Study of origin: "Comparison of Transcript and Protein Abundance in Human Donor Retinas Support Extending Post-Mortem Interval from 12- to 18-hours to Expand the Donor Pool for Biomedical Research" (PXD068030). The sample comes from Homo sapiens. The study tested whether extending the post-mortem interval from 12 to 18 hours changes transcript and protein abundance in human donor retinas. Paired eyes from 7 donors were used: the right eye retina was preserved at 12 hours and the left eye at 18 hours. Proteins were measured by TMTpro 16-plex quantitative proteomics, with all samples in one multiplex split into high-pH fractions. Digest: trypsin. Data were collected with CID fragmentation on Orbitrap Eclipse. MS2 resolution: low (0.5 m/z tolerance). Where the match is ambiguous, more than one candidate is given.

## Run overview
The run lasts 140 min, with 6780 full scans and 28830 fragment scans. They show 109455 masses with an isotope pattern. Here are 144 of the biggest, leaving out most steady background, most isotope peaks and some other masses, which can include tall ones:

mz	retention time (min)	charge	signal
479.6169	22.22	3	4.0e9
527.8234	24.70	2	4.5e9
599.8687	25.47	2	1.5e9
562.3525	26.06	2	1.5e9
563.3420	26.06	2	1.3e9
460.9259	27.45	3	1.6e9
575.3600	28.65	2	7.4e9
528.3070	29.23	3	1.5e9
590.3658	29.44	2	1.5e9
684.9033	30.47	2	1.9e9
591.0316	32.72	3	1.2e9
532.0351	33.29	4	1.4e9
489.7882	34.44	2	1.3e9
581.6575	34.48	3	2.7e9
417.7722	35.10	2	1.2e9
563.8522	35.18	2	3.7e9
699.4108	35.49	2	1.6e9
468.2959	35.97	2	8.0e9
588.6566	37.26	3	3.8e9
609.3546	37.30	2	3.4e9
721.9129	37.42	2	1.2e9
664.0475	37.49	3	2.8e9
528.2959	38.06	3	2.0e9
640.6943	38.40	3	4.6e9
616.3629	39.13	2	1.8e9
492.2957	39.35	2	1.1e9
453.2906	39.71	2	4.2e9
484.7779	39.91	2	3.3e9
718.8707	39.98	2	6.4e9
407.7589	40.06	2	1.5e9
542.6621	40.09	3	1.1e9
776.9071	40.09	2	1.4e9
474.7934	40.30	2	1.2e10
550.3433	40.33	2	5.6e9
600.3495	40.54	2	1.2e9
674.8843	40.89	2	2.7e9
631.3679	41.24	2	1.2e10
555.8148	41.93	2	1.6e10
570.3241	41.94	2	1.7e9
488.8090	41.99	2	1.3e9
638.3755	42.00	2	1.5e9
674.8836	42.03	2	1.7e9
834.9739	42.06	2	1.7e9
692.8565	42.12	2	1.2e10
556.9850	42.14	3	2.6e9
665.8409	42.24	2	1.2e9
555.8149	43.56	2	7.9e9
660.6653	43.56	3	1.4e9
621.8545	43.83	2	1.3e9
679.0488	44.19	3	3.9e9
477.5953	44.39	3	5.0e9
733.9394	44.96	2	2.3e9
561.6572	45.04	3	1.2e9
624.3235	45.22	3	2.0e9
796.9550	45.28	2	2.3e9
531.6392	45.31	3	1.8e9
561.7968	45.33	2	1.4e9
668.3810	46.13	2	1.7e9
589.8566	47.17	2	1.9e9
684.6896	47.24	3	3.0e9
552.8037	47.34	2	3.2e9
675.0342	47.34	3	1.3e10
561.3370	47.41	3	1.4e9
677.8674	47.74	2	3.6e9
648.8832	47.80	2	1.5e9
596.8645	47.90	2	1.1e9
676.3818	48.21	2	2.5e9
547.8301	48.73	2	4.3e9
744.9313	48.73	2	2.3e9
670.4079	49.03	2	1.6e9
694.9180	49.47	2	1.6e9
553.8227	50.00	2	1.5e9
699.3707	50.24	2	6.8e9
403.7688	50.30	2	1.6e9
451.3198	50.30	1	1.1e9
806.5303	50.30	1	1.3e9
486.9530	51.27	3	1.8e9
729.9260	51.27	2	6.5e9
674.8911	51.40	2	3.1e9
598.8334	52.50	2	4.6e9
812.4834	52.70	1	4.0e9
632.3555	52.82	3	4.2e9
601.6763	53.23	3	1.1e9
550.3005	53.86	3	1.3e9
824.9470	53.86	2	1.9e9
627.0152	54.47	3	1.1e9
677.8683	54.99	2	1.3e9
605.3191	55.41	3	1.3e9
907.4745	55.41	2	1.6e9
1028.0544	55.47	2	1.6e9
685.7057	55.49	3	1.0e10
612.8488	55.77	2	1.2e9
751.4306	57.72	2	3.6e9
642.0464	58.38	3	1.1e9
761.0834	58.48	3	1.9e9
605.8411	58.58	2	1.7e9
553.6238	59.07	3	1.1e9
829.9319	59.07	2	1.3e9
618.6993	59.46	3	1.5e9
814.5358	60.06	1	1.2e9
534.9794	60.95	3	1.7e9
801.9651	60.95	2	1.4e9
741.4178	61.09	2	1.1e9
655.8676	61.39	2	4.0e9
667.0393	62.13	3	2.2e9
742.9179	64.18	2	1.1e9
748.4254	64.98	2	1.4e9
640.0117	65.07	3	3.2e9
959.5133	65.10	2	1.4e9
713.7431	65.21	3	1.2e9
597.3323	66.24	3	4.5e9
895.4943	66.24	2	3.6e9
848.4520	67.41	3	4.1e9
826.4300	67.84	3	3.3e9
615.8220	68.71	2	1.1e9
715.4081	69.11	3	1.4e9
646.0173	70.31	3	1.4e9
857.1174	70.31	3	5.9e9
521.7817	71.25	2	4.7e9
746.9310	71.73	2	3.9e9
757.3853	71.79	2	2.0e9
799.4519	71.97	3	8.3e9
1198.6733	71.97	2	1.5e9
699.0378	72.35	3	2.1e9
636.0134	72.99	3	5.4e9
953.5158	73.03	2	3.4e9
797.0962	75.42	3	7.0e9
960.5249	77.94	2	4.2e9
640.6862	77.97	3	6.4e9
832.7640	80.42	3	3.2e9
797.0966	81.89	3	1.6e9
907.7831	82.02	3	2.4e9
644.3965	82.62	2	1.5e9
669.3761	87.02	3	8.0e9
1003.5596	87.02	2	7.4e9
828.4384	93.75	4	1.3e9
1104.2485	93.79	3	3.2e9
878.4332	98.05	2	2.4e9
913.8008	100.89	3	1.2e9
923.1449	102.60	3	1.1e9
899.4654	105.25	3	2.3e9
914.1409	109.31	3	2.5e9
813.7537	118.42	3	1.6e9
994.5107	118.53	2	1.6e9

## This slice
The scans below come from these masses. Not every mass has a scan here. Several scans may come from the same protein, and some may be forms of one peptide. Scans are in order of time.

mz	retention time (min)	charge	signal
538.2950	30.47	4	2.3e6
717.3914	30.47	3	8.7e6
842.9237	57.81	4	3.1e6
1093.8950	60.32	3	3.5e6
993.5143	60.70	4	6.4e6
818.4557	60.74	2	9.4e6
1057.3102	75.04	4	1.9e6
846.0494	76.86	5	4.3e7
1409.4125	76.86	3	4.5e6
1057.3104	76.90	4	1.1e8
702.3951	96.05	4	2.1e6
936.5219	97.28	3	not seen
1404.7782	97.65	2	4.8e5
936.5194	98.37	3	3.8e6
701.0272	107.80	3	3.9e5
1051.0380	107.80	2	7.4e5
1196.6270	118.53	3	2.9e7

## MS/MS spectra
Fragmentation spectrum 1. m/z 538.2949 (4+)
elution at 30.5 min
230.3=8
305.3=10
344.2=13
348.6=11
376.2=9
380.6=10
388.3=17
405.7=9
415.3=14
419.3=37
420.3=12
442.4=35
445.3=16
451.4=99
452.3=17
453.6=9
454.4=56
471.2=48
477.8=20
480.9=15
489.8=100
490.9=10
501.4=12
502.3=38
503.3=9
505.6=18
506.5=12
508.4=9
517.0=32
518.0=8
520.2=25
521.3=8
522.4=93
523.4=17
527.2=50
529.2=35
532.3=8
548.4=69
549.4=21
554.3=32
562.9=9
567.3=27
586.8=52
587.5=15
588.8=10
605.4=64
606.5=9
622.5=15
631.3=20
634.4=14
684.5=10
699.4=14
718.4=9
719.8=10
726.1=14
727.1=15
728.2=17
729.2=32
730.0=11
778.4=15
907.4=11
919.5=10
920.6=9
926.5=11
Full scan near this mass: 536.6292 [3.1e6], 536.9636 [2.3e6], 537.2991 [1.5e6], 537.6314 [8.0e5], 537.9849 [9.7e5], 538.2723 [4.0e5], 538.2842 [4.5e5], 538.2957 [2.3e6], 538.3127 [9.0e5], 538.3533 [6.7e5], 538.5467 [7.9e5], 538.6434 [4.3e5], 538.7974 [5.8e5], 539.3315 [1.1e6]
Annotated peaks: [(442.4, "y2^2"), (451.4, "y1"), (452.3, "y1 M+1"), (454.4, "b6^2"), (480.9, "b7-H2O^2"), (489.8, "b7^2"), (522.4, "y3^2"), (548.4, "b3"), (549.4, "b3 M+1"), (554.3, "b8^2 or y9^3"), (622.5, "y5^2"), (631.3, "b4-H2O"), (634.4, "b9^2"), (778.4, "b5"), (907.4, "b6")]
Proposed peptide: [+304.2071]-GEGTEEAEC[+57.0215]K[+304.2071]K[+304.2071]
Estimated confidence: near certain, 99%

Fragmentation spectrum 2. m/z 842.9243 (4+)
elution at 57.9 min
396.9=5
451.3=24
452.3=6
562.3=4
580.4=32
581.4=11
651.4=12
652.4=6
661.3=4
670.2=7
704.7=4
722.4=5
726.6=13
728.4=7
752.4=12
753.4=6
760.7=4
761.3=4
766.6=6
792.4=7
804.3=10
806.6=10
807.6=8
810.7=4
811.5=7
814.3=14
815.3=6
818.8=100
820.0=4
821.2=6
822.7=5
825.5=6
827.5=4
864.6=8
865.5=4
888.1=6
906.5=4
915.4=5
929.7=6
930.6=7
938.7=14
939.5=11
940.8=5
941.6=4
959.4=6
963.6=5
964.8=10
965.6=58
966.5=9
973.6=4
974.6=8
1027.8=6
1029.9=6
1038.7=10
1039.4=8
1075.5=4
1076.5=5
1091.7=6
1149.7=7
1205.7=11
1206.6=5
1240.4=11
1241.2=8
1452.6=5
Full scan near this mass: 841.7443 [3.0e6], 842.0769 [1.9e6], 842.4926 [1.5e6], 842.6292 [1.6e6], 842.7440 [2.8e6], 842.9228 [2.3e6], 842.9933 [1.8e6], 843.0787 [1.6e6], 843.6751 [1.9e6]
Annotated peaks: [(451.3, "y1"), (452.3, "y1 M+1"), (562.3, "y2-H2O"), (580.4, "y2"), (581.4, "y2 M+1"), (792.4, "y4"), (818.8, "p-H3PO4^4"), (822.7, "a2"), (864.6, "b10^2"), (959.4, "y5"), (974.6, "y6-H3PO4"), (1027.8, "b13^2"), (1091.7, "b15^2"), (1205.7, "b17^2"), (1240.4, "b18-H3PO4^2")]
Proposed peptide: [+304.2071]-LK[+304.2071]ETC[+57.0215]VSGEDPTQGADLS[+79.9663]PDEK[+304.2071]
Estimated confidence: near certain, 98%

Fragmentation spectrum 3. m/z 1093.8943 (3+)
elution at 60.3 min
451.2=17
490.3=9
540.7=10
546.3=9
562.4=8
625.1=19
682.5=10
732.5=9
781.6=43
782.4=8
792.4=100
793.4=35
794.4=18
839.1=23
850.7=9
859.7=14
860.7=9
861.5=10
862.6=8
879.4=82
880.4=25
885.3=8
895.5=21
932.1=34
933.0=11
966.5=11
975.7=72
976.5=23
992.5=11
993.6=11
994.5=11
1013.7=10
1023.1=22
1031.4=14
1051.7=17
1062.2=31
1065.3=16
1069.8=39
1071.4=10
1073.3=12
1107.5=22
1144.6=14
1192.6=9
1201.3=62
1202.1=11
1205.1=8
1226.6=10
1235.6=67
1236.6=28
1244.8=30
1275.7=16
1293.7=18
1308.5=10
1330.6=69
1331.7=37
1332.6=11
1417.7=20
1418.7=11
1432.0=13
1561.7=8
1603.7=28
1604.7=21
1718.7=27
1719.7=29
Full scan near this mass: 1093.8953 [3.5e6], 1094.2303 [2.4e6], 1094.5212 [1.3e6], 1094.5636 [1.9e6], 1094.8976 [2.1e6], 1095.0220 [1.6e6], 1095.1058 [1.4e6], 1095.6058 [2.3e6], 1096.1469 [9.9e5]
Annotated peaks: [(451.2, "y1"), (490.3, "b3^2"), (540.7, "b4^2"), (562.4, "y2-H2O"), (682.5, "y10^2"), (781.6, "y12^2"), (792.4, "y4"), (793.4, "y4 M+1"), (839.1, "y13^2"), (850.7, "b2"), (861.5, "y5-H2O"), (879.4, "y5"), (880.4, "y5 M+1"), (932.1, "y15^2"), (966.5, "y16-H2O^2"), (975.7, "y16^2"), (992.5, "y6"), (1023.1, "b13^2"), (1051.7, "b14^2"), (1107.5, "y7"), (1144.6, "b16^2"), (1201.3, "b17^2"), (1235.6, "y9"), (1236.6, "y9 M+1"), (1244.8, "b18^2"), (1330.6, "b6"), (1331.7, "b6 M+1"), (1417.7, "b7"), (1418.7, "b7 M+1"), (1432.0, "y21^2"), (1561.7, "y12"), (1603.7, "b9"), (1604.7, "b9 M+1"), (1718.7, "b10"), (1719.7, "b10 M+1")]
Proposed peptide: [+304.2071]-LK[+304.2071]ETC[+47.9847]VSGEDPTQGADLSPDEK[+304.2071]
Estimated confidence: very likely, 85%

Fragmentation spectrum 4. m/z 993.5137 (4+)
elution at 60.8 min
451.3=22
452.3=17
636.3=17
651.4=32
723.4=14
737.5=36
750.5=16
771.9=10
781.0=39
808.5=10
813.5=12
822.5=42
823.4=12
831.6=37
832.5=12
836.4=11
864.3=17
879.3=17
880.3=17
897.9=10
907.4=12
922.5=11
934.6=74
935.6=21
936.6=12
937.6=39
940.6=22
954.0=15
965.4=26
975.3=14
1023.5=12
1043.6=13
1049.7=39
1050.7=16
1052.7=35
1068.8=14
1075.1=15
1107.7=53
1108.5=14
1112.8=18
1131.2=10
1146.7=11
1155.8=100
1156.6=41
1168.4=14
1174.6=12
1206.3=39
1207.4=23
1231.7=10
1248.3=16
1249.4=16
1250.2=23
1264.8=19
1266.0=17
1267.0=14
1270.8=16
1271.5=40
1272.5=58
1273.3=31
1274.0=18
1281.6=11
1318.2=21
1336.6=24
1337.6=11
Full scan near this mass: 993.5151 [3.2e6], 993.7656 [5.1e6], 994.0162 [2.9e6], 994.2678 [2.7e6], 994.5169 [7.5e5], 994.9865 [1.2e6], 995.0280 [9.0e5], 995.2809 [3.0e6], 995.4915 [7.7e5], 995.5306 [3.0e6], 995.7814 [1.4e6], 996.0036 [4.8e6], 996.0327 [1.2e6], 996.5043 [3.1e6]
Annotated peaks: [(451.3, "y1"), (636.3, "b3"), (651.4, "y3"), (723.4, "b4"), (737.5, "b12^2"), (750.5, "y4"), (781.0, "b13^2"), (822.5, "b14-H2O^2"), (831.6, "b14^2"), (836.4, "b5"), (907.4, "b6"), (937.6, "b16^2"), (1023.5, "y6"), (1043.6, "b18-H2O^2"), (1049.7, "y13^2"), (1052.7, "b18^2"), (1112.8, "y26^3"), (1155.8, "y15^2"), (1206.3, "y16^2"), (1281.6, "y8"), (1318.2, "y18^2"), (1336.6, "b11"), (1337.6, "b11 M+1")]
Proposed peptide: [+304.2071]-SEDSIAGSGVEHSTPDTEPGK[+304.2071]EESWVSIK[+304.2071]
Estimated confidence: near certain, 99%

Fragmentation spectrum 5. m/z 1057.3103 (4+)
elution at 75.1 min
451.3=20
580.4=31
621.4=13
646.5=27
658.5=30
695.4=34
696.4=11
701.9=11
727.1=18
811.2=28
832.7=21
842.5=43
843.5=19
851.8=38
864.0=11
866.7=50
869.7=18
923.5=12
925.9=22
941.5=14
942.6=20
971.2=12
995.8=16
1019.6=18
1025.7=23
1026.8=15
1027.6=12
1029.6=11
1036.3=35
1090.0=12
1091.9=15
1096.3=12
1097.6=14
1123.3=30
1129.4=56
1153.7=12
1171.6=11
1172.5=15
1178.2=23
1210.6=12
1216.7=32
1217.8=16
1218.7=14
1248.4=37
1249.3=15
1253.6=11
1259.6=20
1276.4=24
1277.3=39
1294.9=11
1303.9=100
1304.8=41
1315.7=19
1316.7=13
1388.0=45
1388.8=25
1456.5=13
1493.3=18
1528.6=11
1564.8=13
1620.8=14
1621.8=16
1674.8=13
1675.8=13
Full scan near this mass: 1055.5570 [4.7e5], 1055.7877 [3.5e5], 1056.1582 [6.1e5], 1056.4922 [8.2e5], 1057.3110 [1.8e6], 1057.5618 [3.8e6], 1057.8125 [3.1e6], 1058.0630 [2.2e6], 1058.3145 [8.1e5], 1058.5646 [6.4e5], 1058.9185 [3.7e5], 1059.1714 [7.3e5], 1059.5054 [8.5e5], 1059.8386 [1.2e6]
Annotated peaks: [(451.3, "y1"), (580.4, "y2"), (646.5, "b3"), (658.5, "b9^2"), (695.4, "y3"), (696.4, "y3 M+1"), (727.1, "y10^2"), (811.2, "y12^2"), (832.7, "y17^3"), (842.5, "y4"), (843.5, "y4 M+1"), (851.8, "y18^3"), (923.5, "y5-H2O or y20^3"), (941.5, "y5"), (942.6, "y21^3 or b6-NH3"), (971.2, "y22^3"), (1090.0, "y25^3"), (1091.9, "y14^2"), (1171.6, "y7"), (1216.7, "b8"), (1217.8, "b8 M+1"), (1248.4, "y17^2"), (1294.9, "b19-H2O^2"), (1303.9, "b19^2"), (1315.7, "b9"), (1316.7, "b9 M+1"), (1388.0, "b21^2"), (1456.5, "y22^2"), (1528.6, "b24^2"), (1620.8, "y12"), (1621.8, "y12 M+1"), (1674.8, "b13"), (1675.8, "b13 M+1")]
Proposed peptide: [+304.2071]-VELPSEEQVSGSQGPSEEK[+304.2071]PAPLATEVFDEK[+304.2071]
Estimated confidence: near certain, 99%

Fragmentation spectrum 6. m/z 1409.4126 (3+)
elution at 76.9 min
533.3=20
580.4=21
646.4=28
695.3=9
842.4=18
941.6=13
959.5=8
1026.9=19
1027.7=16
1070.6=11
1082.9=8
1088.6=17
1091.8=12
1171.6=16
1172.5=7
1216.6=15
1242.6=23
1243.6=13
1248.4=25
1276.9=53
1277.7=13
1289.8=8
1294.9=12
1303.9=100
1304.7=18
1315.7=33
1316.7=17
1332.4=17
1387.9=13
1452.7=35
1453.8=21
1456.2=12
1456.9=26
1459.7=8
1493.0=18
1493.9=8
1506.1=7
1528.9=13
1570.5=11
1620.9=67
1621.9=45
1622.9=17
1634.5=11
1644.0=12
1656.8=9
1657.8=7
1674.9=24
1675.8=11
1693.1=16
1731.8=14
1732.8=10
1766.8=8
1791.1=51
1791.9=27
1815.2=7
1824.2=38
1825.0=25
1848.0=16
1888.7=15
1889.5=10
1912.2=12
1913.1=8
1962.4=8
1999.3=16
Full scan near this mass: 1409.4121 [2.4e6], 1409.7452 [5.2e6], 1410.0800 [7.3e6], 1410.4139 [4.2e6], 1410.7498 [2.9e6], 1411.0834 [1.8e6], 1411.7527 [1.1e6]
The same neutral mass as scan 5, at another charge, but 2 min later. Recurring here: scan 5's y3, y4, y5, y7, y12, y14^2, y17^2 and y22^2.
Annotated peaks: [(533.3, "b2"), (580.4, "y2"), (646.4, "b3"), (695.3, "y3"), (842.4, "y4"), (941.6, "y5"), (959.5, "b6"), (1070.6, "y6"), (1088.6, "b7"), (1091.8, "y14^2"), (1171.6, "y7"), (1172.5, "y7 M+1"), (1216.6, "b8"), (1242.6, "y8"), (1243.6, "y8 M+1"), (1248.4, "y17^2"), (1276.9, "y18^2"), (1294.9, "b19-H2O^2"), (1303.9, "b19^2"), (1315.7, "b9"), (1316.7, "b9 M+1"), (1387.9, "b21^2"), (1452.7, "y10"), (1453.8, "y10 M+1"), (1456.2, "y22^2"), (1459.7, "b11"), (1493.0, "b23^2"), (1506.1, "y23^2"), (1620.9, "y12"), (1621.9, "y12 M+1"), (1634.5, "y25^2 or b26-H2O^2"), (1656.8, "b13-H2O"), (1674.9, "b13"), (1675.8, "b13 M+1"), (1693.1, "b27^2"), (1731.8, "b14"), (1732.8, "b14 M+1"), (1766.8, "b28^2"), (1791.1, "y28^2"), (1815.2, "b29-H2O^2"), (1824.2, "b29^2"), (1888.7, "b30^2"), (1912.2, "y30^2")]
Proposed peptide: [+304.2071]-VELPSEEQVSGSQGPSEEK[+304.2071]PAPLATEVFDEK[+304.2071]
Estimated confidence: near certain, 99%

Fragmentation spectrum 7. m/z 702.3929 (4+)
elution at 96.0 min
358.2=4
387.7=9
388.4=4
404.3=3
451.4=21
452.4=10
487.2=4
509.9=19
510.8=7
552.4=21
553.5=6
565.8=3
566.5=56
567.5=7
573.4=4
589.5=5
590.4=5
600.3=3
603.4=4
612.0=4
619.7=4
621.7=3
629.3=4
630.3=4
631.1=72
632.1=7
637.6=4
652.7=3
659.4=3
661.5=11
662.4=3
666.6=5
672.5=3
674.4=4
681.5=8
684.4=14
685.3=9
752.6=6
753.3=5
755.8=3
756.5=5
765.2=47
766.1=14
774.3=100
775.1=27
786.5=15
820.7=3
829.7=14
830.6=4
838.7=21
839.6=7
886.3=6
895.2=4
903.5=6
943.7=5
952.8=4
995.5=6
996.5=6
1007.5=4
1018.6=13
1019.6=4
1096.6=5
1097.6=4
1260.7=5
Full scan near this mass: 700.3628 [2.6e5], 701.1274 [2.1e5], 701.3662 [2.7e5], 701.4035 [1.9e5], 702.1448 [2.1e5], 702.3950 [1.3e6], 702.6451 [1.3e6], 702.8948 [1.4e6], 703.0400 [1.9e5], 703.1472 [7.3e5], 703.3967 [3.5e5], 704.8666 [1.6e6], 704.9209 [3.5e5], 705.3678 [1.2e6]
Annotated peaks: [(387.7, "b5^2"), (404.3, "b1"), (451.4, "y1"), (509.9, "b7^2 or y6-H2O^2"), (552.4, "y2"), (553.5, "y2 M+1"), (566.5, "b8^2"), (631.1, "b9^2"), (661.5, "b4"), (662.4, "b4 M+1"), (681.5, "y3"), (756.5, "b5-H2O"), (765.2, "y11-H2O^2"), (774.3, "y11^2"), (829.7, "b13^2 or y12-H2O^2"), (838.7, "y12^2"), (895.2, "y13^2"), (903.5, "b6"), (952.8, "y14^2"), (1018.6, "b7"), (1260.7, "b9")]
Proposed peptide: [+304.2071]-VSVAIEDLEPENGILELETK[+304.2071]
Estimated confidence: near certain, 99%

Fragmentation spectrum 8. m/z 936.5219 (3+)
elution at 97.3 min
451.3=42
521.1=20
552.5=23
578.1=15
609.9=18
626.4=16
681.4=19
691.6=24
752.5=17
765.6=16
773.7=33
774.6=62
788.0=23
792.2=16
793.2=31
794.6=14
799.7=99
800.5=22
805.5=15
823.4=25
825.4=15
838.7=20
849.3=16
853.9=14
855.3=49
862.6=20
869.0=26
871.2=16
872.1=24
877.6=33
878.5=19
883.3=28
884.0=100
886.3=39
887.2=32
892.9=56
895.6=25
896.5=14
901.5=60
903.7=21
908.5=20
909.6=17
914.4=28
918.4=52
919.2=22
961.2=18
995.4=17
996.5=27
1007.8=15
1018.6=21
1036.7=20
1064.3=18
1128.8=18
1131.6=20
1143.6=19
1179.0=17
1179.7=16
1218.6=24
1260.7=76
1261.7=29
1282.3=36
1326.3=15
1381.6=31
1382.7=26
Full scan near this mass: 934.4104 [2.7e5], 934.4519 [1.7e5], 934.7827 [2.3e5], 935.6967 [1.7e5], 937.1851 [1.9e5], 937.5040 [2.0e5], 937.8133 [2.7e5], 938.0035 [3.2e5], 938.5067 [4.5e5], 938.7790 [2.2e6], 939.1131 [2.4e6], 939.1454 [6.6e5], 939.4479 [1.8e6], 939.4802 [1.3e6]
Against scan 7, this peptide measures about 1.00 Da heavier. The peaks in common include scan 7's b6, b7, b9, y1, y2, y3 and y13^2.
Annotated peaks: [(451.3, "y1"), (552.5, "y2"), (681.4, "y3"), (774.6, "y11^2 or b5"), (794.6, "y4"), (877.6, "b14-H2O^2"), (886.3, "b14^2"), (895.6, "y13^2"), (903.7, "b6"), (1007.8, "b16^2"), (1018.6, "b7"), (1036.7, "y6"), (1064.3, "b17^2"), (1128.8, "b18^2"), (1131.6, "b8"), (1179.0, "b19^2"), (1260.7, "b9"), (1261.7, "b9 M+1")]
Proposed peptide: [+304.2071]-VSVAIEDLEPEN[+0.9840]GILELETK[+304.2071]
Estimated confidence: very likely, 90%

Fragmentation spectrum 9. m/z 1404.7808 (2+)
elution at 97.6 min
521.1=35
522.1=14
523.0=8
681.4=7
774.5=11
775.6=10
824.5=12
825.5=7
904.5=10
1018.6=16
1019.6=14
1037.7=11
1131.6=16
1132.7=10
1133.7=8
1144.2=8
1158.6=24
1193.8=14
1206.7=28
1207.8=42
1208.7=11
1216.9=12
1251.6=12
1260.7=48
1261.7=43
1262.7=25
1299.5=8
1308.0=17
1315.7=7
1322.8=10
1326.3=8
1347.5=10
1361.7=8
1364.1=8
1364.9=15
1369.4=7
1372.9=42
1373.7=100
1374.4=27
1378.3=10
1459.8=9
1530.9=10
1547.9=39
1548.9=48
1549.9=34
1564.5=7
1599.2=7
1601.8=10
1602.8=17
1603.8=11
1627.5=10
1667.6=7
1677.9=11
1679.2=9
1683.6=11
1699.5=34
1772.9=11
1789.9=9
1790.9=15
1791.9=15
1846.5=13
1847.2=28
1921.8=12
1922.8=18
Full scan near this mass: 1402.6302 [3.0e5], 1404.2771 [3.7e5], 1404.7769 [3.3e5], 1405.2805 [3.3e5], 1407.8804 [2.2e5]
Annotated peaks: [(681.4, "y3"), (774.5, "b5 or y11^2"), (1018.6, "b7"), (1131.6, "b8"), (1193.8, "y19-H2O^2"), (1206.7, "y8"), (1260.7, "b9"), (1261.7, "b9 M+1"), (1530.9, "y11-NH3"), (1547.9, "y11"), (1601.8, "b12"), (1772.9, "y13-NH3"), (1789.9, "y13")]
Proposed peptide: [+304.2071]-VSVAIEDLEPEN[+0.9840]GILELETK[+304.2071] selected as M+1
Estimated confidence: toss-up, 50%

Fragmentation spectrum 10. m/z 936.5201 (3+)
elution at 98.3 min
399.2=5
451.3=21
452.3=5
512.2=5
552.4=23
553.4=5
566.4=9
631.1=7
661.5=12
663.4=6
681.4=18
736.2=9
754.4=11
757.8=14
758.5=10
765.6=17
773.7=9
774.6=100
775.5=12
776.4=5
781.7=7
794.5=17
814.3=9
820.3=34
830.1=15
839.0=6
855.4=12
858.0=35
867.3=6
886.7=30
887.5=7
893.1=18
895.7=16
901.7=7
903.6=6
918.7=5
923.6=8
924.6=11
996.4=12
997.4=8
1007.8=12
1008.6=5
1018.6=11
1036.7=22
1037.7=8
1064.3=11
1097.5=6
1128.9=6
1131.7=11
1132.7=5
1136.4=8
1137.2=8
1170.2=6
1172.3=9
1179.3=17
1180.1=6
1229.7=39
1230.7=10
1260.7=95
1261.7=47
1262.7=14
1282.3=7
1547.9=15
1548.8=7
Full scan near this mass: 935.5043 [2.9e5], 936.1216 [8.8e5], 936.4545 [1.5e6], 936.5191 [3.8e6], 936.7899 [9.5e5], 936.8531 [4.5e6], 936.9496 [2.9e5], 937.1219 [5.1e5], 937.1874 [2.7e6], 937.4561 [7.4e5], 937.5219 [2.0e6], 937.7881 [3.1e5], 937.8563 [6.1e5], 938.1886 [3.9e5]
The same precursor as scan 8. Shared peaks include that scan's b17^2, b19^2, y1, y2, y3, y4, y6 and y13^2.
Annotated peaks: [(451.3, "y1"), (452.3, "y1 M+1"), (552.4, "y2"), (553.4, "y2 M+1"), (566.4, "b8^2 or y7-H2O^2"), (661.5, "b4 or y9^2"), (663.4, "y3-H2O"), (681.4, "y3"), (765.6, "y11-H2O^2"), (774.6, "y11^2"), (794.5, "y4"), (830.1, "b13^2 or y12-H2O^2"), (839.0, "y12^2"), (886.7, "b14^2"), (895.7, "y13^2"), (903.6, "b6"), (923.6, "y5"), (1007.8, "b16^2"), (1018.6, "b7"), (1036.7, "y6"), (1037.7, "y6 M+1"), (1064.3, "b17^2"), (1131.7, "b8"), (1170.2, "b19-H2O^2"), (1179.3, "b19^2"), (1260.7, "b9"), (1261.7, "b9 M+1"), (1547.9, "y11"), (1548.8, "y11 M+1")]
Proposed peptide: [+304.2071]-VSVAIEDLEPEN[+0.9840]GILELETK[+304.2071]
Estimated confidence: very likely, 90%

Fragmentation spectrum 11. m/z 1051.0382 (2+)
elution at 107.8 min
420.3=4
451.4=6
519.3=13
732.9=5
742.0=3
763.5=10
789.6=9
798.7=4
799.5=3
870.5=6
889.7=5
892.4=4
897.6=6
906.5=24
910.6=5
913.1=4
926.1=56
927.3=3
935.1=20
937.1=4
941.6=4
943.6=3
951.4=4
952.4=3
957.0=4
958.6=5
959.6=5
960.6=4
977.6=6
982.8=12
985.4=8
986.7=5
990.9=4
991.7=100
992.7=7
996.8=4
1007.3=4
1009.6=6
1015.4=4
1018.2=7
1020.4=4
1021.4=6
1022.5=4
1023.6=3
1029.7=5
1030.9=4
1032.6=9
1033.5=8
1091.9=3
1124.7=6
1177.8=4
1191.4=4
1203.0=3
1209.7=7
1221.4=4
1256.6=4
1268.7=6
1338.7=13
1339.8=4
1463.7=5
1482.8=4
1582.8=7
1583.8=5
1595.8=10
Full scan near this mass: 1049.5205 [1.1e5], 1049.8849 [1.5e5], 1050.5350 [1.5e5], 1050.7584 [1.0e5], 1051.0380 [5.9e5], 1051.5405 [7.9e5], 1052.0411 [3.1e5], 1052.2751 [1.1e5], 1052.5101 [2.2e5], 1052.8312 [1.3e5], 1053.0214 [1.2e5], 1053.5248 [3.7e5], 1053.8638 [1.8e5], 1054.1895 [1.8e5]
Annotated peaks: [(420.3, "b1"), (519.3, "b2"), (763.5, "y8 or b4"), (910.6, "b5"), (1209.7, "b8"), (1338.7, "b9 or y13"), (1482.8, "b11"), (1582.8, "y15"), (1583.8, "y15 M+1"), (1595.8, "b12")]
Proposed peptide: [+304.2071]-DVPFFEGLEGSIDTGIT
Estimated confidence: very likely, 90%

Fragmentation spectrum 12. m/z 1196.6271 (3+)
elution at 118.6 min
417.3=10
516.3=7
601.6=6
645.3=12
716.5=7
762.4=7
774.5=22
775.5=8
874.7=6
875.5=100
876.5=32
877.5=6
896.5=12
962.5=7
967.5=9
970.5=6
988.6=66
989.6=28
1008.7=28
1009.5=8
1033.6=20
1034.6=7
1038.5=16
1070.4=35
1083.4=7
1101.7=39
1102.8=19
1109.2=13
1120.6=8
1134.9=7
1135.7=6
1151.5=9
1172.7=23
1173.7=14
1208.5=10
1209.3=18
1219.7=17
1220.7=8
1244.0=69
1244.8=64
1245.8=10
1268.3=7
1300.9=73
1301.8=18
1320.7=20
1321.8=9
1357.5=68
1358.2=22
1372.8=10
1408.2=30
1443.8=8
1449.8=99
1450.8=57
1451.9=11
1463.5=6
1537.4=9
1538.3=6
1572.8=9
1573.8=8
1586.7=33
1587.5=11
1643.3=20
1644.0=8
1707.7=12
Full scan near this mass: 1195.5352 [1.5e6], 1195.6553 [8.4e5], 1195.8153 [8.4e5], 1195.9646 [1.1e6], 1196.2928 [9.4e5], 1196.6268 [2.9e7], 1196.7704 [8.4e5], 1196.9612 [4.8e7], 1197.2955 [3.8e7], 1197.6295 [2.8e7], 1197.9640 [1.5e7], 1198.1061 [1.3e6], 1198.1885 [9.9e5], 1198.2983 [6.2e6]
Annotated peaks: [(417.3, "y3"), (516.3, "y4"), (645.3, "y5"), (762.4, "b4"), (774.5, "y6"), (775.5, "y6 M+1"), (875.5, "y7 or b5"), (962.5, "b6"), (970.5, "y8-H2O"), (988.6, "y8"), (989.6, "y8 M+1"), (1008.7, "b16^2"), (1033.6, "b7"), (1034.6, "b7 M+1"), (1070.4, "y19^2"), (1101.7, "y9"), (1102.8, "y9 M+1"), (1120.6, "b8"), (1134.9, "y20^2"), (1172.7, "y10"), (1173.7, "y10 M+1"), (1208.5, "b20^2"), (1219.7, "b9"), (1220.7, "b9 M+1"), (1244.0, "b21^2"), (1300.9, "b22^2"), (1320.7, "b10"), (1321.8, "b10 M+1"), (1357.5, "b23^2 or y25^2"), (1372.8, "y12"), (1408.2, "b24^2"), (1443.8, "y13"), (1449.8, "b11"), (1450.8, "b11 M+1"), (1463.5, "b25-H2O^2"), (1572.8, "y14"), (1573.8, "y14 M+1"), (1586.7, "b27^2"), (1643.3, "b28^2"), (1707.7, "b29^2")]
Proposed peptide: [+304.2071]-SPSWISASVTEPLEQVEAEAALLTEEVLER
Estimated confidence: near certain, 99%

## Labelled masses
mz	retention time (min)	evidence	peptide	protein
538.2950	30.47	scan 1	[+304.2071]-GEGTEEAEC[+57.0215]K[+304.2071]K[+304.2071]	AKAP12
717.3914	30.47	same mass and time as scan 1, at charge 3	[+304.2071]-GEGTEEAEC[+57.0215]K[+304.2071]K[+304.2071]	AKAP12
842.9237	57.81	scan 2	[+304.2071]-LK[+304.2071]ETC[+57.0215]VSGEDPTQGADLS[+79.9663]PDEK[+304.2071]	AKAP12
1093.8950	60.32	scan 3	[+304.2071]-LK[+304.2071]ETC[+47.9847]VSGEDPTQGADLSPDEK[+304.2071]	AKAP12
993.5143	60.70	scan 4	[+304.2071]-SEDSIAGSGVEHSTPDTEPGK[+304.2071]EESWVSIK[+304.2071]	AKAP12
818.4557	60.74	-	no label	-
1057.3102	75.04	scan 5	[+304.2071]-VELPSEEQVSGSQGPSEEK[+304.2071]PAPLATEVFDEK[+304.2071]	AKAP12
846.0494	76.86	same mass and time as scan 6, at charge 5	[+304.2071]-VELPSEEQVSGSQGPSEEK[+304.2071]PAPLATEVFDEK[+304.2071]	AKAP12
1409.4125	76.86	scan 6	[+304.2071]-VELPSEEQVSGSQGPSEEK[+304.2071]PAPLATEVFDEK[+304.2071]	AKAP12
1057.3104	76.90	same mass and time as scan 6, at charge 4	[+304.2071]-VELPSEEQVSGSQGPSEEK[+304.2071]PAPLATEVFDEK[+304.2071]	AKAP12
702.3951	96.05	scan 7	[+304.2071]-VSVAIEDLEPENGILELETK[+304.2071]	AKAP12
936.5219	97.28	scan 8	[+304.2071]-VSVAIEDLEPEN[+0.9840]GILELETK[+304.2071]	AKAP12
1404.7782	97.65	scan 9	[+304.2071]-VSVAIEDLEPEN[+0.9840]GILELETK[+304.2071] selected as M+1 (uncertain)	AKAP12, if the peptide is right
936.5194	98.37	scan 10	[+304.2071]-VSVAIEDLEPEN[+0.9840]GILELETK[+304.2071]	AKAP12
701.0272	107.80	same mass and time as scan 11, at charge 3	[+304.2071]-DVPFFEGLEGSIDTGIT	AKAP12
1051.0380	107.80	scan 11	[+304.2071]-DVPFFEGLEGSIDTGIT	AKAP12
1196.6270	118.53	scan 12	[+304.2071]-SPSWISASVTEPLEQVEAEAALLTEEVLER	AKAP12

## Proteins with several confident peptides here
- Scans 1, 2, 3, 4, 5, 6, 7, 8, 10, 11 and 12: 7 peptides of A-kinase anchor protein 12 (AKAP12, Q02952). These scans cover residues 377-407, 466-487, 780-808, 910-939, 1277-1293, 1306-1316 and 1526-1545 of its 1782 residues. Scan 9 may belong here too.